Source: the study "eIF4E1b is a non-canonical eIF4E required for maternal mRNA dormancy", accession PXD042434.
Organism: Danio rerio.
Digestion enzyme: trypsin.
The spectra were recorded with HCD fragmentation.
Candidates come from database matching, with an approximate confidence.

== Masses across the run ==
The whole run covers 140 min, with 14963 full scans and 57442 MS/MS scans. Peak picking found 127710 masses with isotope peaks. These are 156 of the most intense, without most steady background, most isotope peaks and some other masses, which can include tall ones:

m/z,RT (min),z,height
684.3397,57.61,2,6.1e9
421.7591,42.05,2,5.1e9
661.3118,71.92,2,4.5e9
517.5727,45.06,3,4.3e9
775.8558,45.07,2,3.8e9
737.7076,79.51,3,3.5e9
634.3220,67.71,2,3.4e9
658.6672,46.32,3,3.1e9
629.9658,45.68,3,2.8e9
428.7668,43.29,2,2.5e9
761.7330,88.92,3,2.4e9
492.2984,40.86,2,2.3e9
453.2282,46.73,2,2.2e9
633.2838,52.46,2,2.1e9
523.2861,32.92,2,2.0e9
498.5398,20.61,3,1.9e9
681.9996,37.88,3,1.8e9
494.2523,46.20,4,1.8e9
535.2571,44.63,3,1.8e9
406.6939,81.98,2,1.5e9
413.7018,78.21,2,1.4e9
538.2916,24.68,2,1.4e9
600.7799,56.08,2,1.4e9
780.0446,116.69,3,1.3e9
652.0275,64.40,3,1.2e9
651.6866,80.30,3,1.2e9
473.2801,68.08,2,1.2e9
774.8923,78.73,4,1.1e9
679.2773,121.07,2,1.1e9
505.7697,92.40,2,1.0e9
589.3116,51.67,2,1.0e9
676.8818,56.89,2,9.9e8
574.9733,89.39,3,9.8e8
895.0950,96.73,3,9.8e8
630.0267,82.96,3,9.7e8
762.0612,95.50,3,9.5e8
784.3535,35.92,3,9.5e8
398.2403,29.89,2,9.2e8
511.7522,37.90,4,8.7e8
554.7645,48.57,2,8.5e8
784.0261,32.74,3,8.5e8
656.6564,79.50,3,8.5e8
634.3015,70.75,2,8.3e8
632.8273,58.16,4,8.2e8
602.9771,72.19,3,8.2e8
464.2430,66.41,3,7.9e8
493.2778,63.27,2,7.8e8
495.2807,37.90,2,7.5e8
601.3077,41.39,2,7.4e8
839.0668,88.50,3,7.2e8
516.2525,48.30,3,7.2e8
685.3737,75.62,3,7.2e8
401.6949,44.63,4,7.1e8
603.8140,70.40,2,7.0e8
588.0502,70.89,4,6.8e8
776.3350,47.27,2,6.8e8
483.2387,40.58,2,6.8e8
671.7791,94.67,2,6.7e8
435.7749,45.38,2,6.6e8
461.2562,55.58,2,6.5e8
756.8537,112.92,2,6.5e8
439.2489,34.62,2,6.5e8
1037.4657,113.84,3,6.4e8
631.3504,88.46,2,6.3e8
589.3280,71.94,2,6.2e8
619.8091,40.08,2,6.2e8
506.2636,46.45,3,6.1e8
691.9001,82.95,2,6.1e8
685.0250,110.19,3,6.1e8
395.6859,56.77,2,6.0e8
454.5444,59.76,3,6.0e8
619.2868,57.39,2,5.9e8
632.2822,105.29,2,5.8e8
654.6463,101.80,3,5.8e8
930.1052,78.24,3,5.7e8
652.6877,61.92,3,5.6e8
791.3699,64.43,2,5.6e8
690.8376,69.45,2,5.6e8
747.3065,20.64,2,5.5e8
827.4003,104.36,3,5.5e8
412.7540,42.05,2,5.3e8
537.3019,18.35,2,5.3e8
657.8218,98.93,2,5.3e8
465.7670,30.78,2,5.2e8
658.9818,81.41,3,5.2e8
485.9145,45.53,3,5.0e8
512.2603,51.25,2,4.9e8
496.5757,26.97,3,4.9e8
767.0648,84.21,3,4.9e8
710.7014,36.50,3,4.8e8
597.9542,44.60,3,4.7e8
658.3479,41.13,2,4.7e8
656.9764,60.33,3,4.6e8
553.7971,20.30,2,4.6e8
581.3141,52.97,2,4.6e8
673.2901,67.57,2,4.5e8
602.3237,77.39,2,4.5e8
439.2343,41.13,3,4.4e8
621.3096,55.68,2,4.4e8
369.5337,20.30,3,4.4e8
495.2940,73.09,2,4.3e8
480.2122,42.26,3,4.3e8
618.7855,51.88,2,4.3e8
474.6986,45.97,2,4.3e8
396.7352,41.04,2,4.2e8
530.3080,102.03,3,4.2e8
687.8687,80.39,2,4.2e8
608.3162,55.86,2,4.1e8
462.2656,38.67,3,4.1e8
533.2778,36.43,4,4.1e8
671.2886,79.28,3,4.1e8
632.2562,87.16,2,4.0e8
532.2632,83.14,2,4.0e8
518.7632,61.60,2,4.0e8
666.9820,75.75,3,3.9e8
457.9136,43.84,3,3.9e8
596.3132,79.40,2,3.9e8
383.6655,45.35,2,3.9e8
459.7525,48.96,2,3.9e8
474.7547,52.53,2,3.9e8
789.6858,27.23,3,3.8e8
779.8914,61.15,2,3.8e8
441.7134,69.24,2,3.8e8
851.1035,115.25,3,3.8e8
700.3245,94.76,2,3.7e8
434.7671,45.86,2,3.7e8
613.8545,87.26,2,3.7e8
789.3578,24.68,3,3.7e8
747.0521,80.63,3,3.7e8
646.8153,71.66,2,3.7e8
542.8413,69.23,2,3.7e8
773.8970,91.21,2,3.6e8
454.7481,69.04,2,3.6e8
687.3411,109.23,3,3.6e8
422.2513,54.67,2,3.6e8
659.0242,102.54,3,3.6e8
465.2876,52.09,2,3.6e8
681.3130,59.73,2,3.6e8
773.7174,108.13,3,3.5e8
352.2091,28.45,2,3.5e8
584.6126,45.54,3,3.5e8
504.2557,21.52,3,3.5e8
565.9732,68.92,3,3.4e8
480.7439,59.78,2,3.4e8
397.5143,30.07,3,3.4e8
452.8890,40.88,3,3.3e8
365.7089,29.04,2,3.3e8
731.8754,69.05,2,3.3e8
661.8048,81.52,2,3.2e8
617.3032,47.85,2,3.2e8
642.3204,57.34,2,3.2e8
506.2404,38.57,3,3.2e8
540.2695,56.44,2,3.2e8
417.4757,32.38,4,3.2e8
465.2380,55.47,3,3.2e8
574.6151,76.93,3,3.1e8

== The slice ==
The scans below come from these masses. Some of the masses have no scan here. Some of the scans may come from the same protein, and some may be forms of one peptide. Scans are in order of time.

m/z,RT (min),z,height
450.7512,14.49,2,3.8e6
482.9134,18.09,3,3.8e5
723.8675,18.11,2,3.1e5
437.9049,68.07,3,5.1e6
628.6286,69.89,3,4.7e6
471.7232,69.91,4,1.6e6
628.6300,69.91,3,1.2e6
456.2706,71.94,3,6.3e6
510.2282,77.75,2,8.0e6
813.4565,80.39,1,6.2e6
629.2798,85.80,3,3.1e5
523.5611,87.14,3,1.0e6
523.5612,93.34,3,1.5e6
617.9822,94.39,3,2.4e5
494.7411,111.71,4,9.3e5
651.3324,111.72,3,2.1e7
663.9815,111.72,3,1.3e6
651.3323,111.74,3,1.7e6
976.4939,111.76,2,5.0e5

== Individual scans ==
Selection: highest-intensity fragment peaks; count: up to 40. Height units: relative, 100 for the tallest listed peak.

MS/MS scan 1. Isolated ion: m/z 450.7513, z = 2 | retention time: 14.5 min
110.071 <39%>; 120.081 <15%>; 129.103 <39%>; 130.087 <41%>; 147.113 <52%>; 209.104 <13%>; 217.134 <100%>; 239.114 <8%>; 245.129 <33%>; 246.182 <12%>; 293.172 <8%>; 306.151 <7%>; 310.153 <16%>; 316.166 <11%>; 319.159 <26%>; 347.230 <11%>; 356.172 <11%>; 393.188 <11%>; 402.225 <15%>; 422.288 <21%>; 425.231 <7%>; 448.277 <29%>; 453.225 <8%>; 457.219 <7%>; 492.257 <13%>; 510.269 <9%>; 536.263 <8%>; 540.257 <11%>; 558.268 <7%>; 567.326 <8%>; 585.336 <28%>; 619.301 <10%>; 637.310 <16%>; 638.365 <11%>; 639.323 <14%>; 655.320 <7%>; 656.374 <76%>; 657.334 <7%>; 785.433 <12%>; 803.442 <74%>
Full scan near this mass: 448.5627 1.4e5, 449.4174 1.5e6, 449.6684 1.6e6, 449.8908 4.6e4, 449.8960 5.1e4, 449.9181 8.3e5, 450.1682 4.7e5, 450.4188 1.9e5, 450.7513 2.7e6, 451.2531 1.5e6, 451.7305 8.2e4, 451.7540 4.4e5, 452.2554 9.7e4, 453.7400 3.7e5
Identified fragments: 110.07: imm. H, 120.08: imm. F, 129.10: y1-H2O, 130.09: y1-NH3, 147.11: y1, 209.10: int AH, 217.13: a2, 239.11: int HT, 245.13: b2, 246.18: y2, 293.17: y5++, 310.15: int AHT, 316.17: b3, 319.16: b6-H2O++, 347.23: y3, 356.17: int FAH, 402.23: y7++, 425.23: a4, 448.28: y4, 453.23: b4, 457.22: int FAHT, 536.26: b5-H2O, 567.33: y5-H2O, 585.34: y5, 637.31: b6-H2O, 638.37: y6-H2O, 655.32: b6, 656.37: y6, 785.43: y7-H2O, 803.44: y7
Rank 1: PFAHTTVK - firm
From: Heterogeneous nuclear ribonucleoprotein A1 (hnrnpa1b, Q803K3)

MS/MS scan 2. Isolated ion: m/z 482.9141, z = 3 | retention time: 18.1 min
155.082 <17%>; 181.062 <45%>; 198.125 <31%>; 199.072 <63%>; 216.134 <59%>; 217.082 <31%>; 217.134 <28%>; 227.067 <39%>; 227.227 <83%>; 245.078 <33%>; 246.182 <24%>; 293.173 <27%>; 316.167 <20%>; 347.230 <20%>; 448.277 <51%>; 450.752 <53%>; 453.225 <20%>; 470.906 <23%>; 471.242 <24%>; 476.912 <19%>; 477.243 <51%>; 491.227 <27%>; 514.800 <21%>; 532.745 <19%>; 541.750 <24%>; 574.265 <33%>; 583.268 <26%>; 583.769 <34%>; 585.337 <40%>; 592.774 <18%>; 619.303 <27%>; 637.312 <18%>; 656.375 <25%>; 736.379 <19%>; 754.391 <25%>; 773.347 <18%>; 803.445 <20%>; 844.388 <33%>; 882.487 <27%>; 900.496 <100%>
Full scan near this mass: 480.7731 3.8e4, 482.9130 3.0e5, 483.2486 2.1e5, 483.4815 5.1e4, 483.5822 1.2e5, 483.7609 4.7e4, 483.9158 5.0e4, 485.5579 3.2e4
Against scan 1, this peptide measures about 546.23 Da heavier. The peaks in common include that scan's y2, y3, y4, y5, y5++, y6 and y7.
Identified fragments: 198.13: int SK-H2O, 216.13: int SK, 217.08: a2, 227.07: b2-H2O, 245.08: b2, 246.18: y2, 293.17: y5++, 316.17: int PFA, 347.23: y3, 448.28: y4, 450.75: y8++, 453.23: int PFAH, 476.91: precursor-H2O+++, 477.24: precursor-NH3+++, 491.23: b9-H2O++, 514.80: y9++, 541.75: b10-H2O++, 585.34: y5, 656.38: y6, 773.35: b7-H2O, 803.45: y7, 844.39: b8-H2O, 882.49: y8-H2O, 900.50: y8
Rank 1: EDSSKPFAHTTVK - firm
From: Heterogeneous nuclear ribonucleoprotein A1 (hnrnpa1b, Q803K3)

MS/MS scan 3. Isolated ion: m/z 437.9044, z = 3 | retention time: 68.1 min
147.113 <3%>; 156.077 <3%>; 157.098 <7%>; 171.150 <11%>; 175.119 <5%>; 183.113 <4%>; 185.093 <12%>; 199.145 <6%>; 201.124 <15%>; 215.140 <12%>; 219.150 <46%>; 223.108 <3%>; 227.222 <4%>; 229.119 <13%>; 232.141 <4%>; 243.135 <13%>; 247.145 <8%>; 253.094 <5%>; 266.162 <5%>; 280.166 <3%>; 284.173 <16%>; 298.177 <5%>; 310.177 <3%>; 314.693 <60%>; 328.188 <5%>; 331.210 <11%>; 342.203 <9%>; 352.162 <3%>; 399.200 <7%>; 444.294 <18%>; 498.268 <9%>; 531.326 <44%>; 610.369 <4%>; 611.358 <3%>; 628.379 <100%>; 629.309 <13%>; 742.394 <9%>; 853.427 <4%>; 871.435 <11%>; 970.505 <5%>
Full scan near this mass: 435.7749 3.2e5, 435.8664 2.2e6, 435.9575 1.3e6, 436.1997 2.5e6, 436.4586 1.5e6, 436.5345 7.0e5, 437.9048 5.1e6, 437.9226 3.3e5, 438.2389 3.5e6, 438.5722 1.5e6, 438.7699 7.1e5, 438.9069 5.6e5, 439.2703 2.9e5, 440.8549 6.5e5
Identified fragments: 147.11: y1, 215.14: a2, 243.14: b2, 266.16: y2-H2O, 284.17: y2, 310.18: int EVV-H2O, 328.19: int EVV, 342.20: b3, 352.16: int VDH, 399.20: y3, 498.27: y4, 629.31: y5, 742.39: y6, 853.43: y7-H2O, 871.44: y7, 970.51: y8
Rank 1: IEVVEIMVDHK - firm
From: Heterogeneous nuclear ribonucleoprotein A1 (hnrnpa1b, Q803K3)

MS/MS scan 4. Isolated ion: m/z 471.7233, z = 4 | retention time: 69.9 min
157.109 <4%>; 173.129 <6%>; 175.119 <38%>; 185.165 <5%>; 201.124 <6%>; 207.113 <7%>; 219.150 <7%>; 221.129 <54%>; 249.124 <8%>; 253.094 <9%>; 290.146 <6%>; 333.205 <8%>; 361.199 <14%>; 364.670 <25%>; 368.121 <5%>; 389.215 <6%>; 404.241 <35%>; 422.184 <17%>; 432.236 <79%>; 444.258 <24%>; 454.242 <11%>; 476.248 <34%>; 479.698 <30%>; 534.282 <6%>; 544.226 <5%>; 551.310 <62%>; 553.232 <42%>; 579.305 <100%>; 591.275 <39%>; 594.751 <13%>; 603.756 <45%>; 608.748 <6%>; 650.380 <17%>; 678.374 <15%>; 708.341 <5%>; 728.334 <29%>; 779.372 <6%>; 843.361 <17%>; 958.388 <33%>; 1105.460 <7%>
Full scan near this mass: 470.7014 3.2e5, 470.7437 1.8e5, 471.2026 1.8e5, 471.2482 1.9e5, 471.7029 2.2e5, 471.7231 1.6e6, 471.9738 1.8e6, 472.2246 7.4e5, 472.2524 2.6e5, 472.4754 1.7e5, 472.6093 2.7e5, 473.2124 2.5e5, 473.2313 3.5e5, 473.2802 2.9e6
Identified fragments: 157.11: y1-H2O, 173.13: int VT-CO, 175.12: y1, 201.12: int VT, 221.13: int TF-CO, 249.12: int TF, 253.09: int DH, 290.15: y2, 333.21: a3, 361.20: b3, 364.67: y6++, 368.12: int DDH, 389.22: y3, 404.24: a4, 422.18: y7++, 432.24: b4, 476.25: y4, 479.70: y8++, 544.23: y9-H2O++, 551.31: a5, 553.23: y9++, 579.31: b5, 591.28: y5, 594.75: y10-H2O++, 603.76: y10++, 650.38: a6, 678.37: b6, 728.33: y6, 843.36: y7, 958.39: y8, 1105.46: y9
Rank 1: RGFAFVTFDDHDSVDR - firm
From: Heterogeneous nuclear ribonucleoprotein A1 (hnrnpa1b, Q803K3)

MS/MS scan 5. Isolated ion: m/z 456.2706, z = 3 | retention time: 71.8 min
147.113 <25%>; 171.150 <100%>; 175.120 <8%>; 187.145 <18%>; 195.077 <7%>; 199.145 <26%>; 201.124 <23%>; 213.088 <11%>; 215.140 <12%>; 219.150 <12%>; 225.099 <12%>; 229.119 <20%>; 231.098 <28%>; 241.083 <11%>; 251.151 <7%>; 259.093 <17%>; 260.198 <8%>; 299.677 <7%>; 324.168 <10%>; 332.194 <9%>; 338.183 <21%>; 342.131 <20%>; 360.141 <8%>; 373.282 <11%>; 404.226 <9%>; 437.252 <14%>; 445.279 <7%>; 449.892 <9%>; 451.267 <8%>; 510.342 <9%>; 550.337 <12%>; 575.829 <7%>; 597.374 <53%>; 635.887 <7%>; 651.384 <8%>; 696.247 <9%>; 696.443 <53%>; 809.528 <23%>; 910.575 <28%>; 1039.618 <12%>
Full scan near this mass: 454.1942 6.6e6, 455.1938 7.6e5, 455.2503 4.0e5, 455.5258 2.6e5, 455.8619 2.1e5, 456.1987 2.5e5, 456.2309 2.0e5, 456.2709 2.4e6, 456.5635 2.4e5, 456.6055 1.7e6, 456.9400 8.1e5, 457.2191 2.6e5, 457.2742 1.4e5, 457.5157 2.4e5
Identified fragments: -
Rank 1: unassigned

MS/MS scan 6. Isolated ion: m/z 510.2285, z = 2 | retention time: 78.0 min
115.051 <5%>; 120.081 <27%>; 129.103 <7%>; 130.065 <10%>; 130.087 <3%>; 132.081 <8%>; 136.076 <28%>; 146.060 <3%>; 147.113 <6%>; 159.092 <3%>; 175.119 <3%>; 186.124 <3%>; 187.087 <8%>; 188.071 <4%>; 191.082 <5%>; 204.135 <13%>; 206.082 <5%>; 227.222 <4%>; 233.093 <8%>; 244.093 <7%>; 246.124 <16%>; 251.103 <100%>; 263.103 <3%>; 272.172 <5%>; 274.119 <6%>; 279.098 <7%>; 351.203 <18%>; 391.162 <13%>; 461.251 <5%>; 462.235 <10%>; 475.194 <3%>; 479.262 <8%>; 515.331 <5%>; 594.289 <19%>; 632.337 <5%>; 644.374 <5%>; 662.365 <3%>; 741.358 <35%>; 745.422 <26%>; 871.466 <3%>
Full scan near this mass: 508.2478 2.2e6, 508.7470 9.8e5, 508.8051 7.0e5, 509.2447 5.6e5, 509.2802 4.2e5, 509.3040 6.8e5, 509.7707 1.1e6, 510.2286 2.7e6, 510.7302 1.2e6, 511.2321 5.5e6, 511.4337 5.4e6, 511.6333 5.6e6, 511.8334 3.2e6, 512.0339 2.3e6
Identified fragments: 120.08: imm. F, 129.10: y1-H2O, 130.09: y1-NH3, 136.08: imm. Y, 147.11: y1, 186.12: y2-H2O, 204.14: y2, 244.09: int DQ, 251.10: a2, 263.10: int FD, 279.10: b2, 351.20: y3, 391.16: int FDQ, 461.25: y4-H2O, 462.24: y4-NH3, 479.26: y4, 594.29: y5, 741.36: y6
Rank 1: DYFDQFGK - firm
From: Heterogeneous nuclear ribonucleoprotein A1 (hnrnpa1b, Q803K3)

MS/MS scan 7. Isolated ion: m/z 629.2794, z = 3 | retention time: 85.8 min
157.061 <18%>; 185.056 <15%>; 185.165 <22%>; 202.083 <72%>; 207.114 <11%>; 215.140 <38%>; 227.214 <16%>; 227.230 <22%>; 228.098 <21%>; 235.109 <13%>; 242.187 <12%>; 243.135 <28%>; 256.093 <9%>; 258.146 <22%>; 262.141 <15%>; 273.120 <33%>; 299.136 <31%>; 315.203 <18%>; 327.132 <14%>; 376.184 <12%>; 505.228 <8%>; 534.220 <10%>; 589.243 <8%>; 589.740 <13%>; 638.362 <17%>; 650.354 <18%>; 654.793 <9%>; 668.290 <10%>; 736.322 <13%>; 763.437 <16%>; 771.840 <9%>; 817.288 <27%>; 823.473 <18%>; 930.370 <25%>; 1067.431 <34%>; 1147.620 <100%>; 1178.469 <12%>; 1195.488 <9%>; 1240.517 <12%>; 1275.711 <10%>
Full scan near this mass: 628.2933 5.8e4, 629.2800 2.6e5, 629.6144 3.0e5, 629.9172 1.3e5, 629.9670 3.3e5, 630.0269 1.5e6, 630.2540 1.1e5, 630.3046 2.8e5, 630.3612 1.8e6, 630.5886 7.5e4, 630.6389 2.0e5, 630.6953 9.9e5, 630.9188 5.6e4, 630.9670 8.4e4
Identified fragments: 185.06: b2-NH3, 202.08: b2, 207.11: int AY-CO, 235.11: int AY, 256.09: b3-NH3, 262.14: y2, 273.12: b3, 327.13: b4-NH3, 376.18: y3, 505.23: y4, 534.22: y8++, 589.24: y9-H2O++, 589.74: y9-NH3++, 654.79: y10++, 668.29: y5, 736.32: y11++, 771.84: y12++, 817.29: y6, 930.37: y7, 1067.43: y8, 1178.47: y9-NH3, 1195.49: y9
Rank 1: SNAAAYLQHLC[+45.9877]YENDK - good
From: ARVCF delta catenin family member b isoform X1 (arvcfb, A0A8M3B2J5)
Likely co-fragmented peptide: IETGVLKPGMVLTFSPAK (3+, m/z 630.03): 243.14: b2, 315.20: y3, 650.35: y6, 763.44: y7, 1147.62: y11, 1275.71: y12

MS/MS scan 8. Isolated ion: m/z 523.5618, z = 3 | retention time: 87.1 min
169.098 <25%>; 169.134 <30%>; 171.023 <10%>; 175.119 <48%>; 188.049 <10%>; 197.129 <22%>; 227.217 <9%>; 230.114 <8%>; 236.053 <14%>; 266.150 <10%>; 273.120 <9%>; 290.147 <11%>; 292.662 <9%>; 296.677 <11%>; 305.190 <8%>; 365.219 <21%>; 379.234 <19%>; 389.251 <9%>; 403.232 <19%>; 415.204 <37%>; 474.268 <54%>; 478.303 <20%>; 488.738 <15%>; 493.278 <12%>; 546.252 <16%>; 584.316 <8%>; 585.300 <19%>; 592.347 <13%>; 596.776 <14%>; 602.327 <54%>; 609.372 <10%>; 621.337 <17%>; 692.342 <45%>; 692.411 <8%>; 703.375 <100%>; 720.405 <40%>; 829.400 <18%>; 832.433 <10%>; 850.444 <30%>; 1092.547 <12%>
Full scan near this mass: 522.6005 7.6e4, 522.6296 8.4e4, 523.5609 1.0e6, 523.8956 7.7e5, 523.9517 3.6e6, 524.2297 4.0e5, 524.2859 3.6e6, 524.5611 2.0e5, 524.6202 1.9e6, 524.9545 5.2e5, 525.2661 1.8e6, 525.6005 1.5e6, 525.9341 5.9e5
Identified fragments: 175.12: y1, 236.05: a2, 389.25: y3, 415.20: y7++, 488.74: y8++, 546.25: y9++, 596.78: y10++, 692.34: y6, 829.40: y7
Rank 1: NC[+45.9877]LTN[+0.9840]FHGMDLTR - good
From: Small ribosomal subunit protein eS1 (rps3a, Q6PBY1)

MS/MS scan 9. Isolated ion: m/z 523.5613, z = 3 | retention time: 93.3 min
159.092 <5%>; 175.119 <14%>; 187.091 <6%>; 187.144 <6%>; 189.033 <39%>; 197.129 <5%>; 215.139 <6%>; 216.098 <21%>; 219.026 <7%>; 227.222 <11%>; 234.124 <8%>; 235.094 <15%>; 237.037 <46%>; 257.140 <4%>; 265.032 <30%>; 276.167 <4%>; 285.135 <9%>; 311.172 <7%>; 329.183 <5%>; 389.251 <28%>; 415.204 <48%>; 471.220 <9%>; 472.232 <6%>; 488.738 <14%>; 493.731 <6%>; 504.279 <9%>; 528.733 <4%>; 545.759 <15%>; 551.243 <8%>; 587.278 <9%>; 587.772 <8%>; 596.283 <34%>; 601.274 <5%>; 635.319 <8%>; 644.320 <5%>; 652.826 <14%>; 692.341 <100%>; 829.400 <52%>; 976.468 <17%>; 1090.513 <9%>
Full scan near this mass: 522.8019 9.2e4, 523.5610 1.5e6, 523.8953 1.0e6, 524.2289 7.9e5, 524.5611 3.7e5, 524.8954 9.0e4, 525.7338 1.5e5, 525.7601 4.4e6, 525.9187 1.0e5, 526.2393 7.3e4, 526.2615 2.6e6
Same precursor as scan 8, but 6 min later. A modification may sit on another residue here, which would move the fragments between the two sites. Shared peaks include scan 8's y1, y3, y6, y7, y7++ and y8++.
Identified fragments: 175.12: y1, 187.14: int LT-CO, 197.13: int LT-H2O, 215.14: int LT, 216.10: int TN, 237.04: a2, 257.14: int FH-CO, 265.03: b2, 276.17: y2, 285.14: int FH, 311.17: int LTN-H2O, 329.18: int LTN, 389.25: y3, 415.20: y7++, 488.74: y8++, 504.28: y4, 545.76: y9++, 587.28: y10-H2O++, 587.77: y10-NH3++, 596.28: y10++, 635.32: y5, 652.83: y11++, 692.34: y6, 829.40: y7, 976.47: y8, 1090.51: y9
Rank 1: N[+0.9840]C[+45.9877]LTNFHGMDLTR - good
From: Small ribosomal subunit protein eS1 (rps3a, Q6PBY1)

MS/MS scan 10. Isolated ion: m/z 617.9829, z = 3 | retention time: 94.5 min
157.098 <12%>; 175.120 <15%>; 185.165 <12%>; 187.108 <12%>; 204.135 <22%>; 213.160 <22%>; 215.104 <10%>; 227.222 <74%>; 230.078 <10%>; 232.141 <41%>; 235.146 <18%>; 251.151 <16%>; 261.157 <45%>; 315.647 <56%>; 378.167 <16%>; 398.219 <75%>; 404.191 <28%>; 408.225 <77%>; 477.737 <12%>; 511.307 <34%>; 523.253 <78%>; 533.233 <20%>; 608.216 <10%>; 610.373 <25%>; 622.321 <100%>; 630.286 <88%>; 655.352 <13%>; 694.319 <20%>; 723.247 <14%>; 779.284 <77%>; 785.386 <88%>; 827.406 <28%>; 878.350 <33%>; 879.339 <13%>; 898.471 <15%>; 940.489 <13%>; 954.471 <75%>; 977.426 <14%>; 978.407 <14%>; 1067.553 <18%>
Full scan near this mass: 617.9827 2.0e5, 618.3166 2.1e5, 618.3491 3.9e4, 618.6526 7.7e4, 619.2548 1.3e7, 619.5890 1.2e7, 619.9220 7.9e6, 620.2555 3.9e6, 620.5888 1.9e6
Identified fragments: 185.17: int IV-CO, 187.11: y2-NH3, 204.14: y2, 213.16: int IV, 215.10: int VD, 230.08: int ND, 251.15: int HI, 378.17: int YVD, 398.22: b3, 408.23: y4, 477.74: b8++, 511.31: b4, 523.25: y5, 610.37: b5, 622.32: y6, 785.39: y7, 898.47: y8, 954.47: b8, 1067.55: b9
Rank 1: IFHIVNDDLYVDFGGK - firm
From: Zgc:152965 (mrps28, A0JME0)

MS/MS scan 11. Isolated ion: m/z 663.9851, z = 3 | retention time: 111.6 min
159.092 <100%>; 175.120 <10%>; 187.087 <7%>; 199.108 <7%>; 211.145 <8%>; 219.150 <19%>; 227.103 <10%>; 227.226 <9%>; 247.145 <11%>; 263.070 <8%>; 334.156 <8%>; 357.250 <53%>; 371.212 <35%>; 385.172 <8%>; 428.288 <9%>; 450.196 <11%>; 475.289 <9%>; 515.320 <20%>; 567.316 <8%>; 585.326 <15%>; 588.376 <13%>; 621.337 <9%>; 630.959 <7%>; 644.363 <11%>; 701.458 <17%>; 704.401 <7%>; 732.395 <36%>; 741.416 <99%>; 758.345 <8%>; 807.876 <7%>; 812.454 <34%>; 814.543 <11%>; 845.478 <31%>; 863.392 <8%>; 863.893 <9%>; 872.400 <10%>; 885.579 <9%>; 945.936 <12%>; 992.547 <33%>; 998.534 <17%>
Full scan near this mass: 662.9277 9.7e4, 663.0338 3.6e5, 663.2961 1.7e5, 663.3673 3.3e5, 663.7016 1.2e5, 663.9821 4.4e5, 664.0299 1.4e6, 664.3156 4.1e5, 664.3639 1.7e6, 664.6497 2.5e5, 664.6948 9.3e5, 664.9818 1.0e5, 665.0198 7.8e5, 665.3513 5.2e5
Identified fragments: 175.12: y1, 219.15: a2, 247.15: b2, 621.34: y5, 630.96: y16+++, 758.35: y13++, 807.88: y14++, 863.39: y15-H2O++, 863.89: y15-NH3++, 872.40: y15++, 945.94: y16++
Rank 1: VFEVSLADLQNDEVAFR, carrying a potassium ion in place of a proton (+37.956 Da) at an undetermined site - tentative
From: Small ribosomal subunit protein eS1 (rps3a, Q6PBY1), if the peptide is right

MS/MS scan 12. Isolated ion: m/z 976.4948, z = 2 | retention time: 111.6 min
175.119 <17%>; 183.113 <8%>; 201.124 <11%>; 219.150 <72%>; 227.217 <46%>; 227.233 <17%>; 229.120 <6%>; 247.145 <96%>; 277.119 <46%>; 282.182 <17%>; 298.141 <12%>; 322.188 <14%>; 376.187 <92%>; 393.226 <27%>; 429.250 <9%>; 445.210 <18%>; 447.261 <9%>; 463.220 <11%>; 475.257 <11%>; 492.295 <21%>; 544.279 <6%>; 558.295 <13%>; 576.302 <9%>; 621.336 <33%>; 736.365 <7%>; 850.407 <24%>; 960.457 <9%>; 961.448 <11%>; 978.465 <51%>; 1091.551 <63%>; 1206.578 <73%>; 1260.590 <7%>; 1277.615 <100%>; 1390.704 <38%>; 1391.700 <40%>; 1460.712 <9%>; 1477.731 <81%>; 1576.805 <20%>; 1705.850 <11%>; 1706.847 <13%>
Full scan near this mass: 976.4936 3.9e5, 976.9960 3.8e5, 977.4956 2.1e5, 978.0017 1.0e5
Identified fragments: 175.12: y1, 183.11: int SL-H2O, 201.12: int SL, 219.15: a2, 229.12: int EV, 247.15: b2, 277.12: int FE, 322.19: y2, 376.19: b3, 393.23: y3, 447.26: a4, 463.22: int FEVS, 475.26: b4, 492.30: y4, 544.28: b5-H2O, 621.34: y5, 736.37: y6, 850.41: y7, 960.46: y8-H2O, 961.45: y8-NH3, 978.47: y8, 1091.55: y9, 1206.58: y10, 1260.59: y11-NH3, 1277.62: y11, 1390.70: y12, 1391.70: y12 isotope, 1477.73: y13, 1576.81: y14, 1705.85: y15, 1706.85: y15 isotope
Rank 1: VFEVSLADLQNDEVAFR - firm
From: Small ribosomal subunit protein eS1 (rps3a, Q6PBY1)

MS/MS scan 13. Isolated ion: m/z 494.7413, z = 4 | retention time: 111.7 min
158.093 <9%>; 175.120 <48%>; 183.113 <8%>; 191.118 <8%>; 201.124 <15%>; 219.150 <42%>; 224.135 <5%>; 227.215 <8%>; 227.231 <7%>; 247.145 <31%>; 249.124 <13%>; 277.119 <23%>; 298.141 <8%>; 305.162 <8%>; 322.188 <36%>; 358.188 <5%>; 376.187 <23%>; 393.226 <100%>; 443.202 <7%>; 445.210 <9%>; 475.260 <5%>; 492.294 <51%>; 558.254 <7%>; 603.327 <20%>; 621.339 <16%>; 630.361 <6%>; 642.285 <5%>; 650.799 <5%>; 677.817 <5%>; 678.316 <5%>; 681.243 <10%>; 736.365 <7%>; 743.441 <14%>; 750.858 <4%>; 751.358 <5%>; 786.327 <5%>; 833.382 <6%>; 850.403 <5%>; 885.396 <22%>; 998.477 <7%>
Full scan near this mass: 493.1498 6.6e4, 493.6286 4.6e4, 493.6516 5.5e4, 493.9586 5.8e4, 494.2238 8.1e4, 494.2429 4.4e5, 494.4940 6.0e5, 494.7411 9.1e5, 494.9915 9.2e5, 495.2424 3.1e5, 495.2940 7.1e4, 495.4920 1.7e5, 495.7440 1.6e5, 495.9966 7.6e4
Relative to scan 12, this peptide measures about 23.96 Da heavier. Shared peaks include that scan's b4, y1, y2, y3, y4, y5, y6 and y7.
Identified fragments: 158.09: y1-NH3, 175.12: y1, 183.11: int SL-H2O, 201.12: int SL, 219.15: a2, 247.15: b2, 249.12: int FE-CO, 277.12: int FE, 305.16: y2-NH3, 322.19: y2, 376.19: b3, 393.23: y3, 475.26: b4, 492.29: y4, 603.33: y5-H2O, 621.34: y5, 642.29: y11-H2O++, 736.37: y6, 833.38: y7-NH3, 850.40: y7, 885.40: b8, 998.48: b9
Rank 1: VFEVSLADLQNDEVAFR + an aluminium ion in place of three protons (+23.958 Da) (site open) - good
From: Small ribosomal subunit protein eS1 (rps3a, Q6PBY1)

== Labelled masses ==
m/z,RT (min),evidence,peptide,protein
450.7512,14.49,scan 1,PFAHTTVK,hnrnpa1b
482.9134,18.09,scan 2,EDSSKPFAHTTVK,hnrnpa1b
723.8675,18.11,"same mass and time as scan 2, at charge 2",EDSSKPFAHTTVK,hnrnpa1b
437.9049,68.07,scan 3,IEVVEIMVDHK,hnrnpa1b
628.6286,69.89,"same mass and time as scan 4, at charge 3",RGFAFVTFDDHDSVDR,hnrnpa1b
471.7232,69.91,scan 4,RGFAFVTFDDHDSVDR,hnrnpa1b
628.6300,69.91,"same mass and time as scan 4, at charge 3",RGFAFVTFDDHDSVDR,hnrnpa1b
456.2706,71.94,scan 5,unknown,-
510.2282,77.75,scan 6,DYFDQFGK,hnrnpa1b
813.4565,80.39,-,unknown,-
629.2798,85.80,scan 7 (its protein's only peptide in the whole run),SNAAAYLQHLC[+45.9877]YENDK,arvcfb (rests on one peptide)
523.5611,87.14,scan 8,NC[+45.9877]LTN[+0.9840]FHGMDLTR,rps3a
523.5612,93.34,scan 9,N[+0.9840]C[+45.9877]LTNFHGMDLTR,rps3a
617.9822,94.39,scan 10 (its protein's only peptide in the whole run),IFHIVNDDLYVDFGGK,mrps28 (rests on one peptide)
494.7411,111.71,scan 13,VFEVSLADLQNDEVAFR with an aluminium ion in place of three protons (+23.958 Da) (unlocalised),rps3a
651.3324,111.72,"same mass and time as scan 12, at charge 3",VFEVSLADLQNDEVAFR,rps3a
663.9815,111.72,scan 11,VFEVSLADLQNDEVAFR with a potassium ion in place of a proton (+37.956 Da); the site is not settled (only a guess),"rps3a, if the peptide is right"
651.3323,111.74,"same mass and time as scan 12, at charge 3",VFEVSLADLQNDEVAFR,rps3a
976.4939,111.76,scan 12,VFEVSLADLQNDEVAFR,rps3a

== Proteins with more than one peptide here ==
- Scans 1, 2, 3, 4 and 6: 5 peptides of Heterogeneous nuclear ribonucleoprotein A1 (hnrnpa1b, Q803K3). These scans cover residues 112-124, 142-160 and 165-180 of its 422 residues.
- Scans 8, 9, 12 and 13: 2 peptides of Small ribosomal subunit protein eS1 (rps3a, Q6PBY1). These scans cover residues 66-82 and 95-107 of its 267 residues. Scan 11 may belong here too.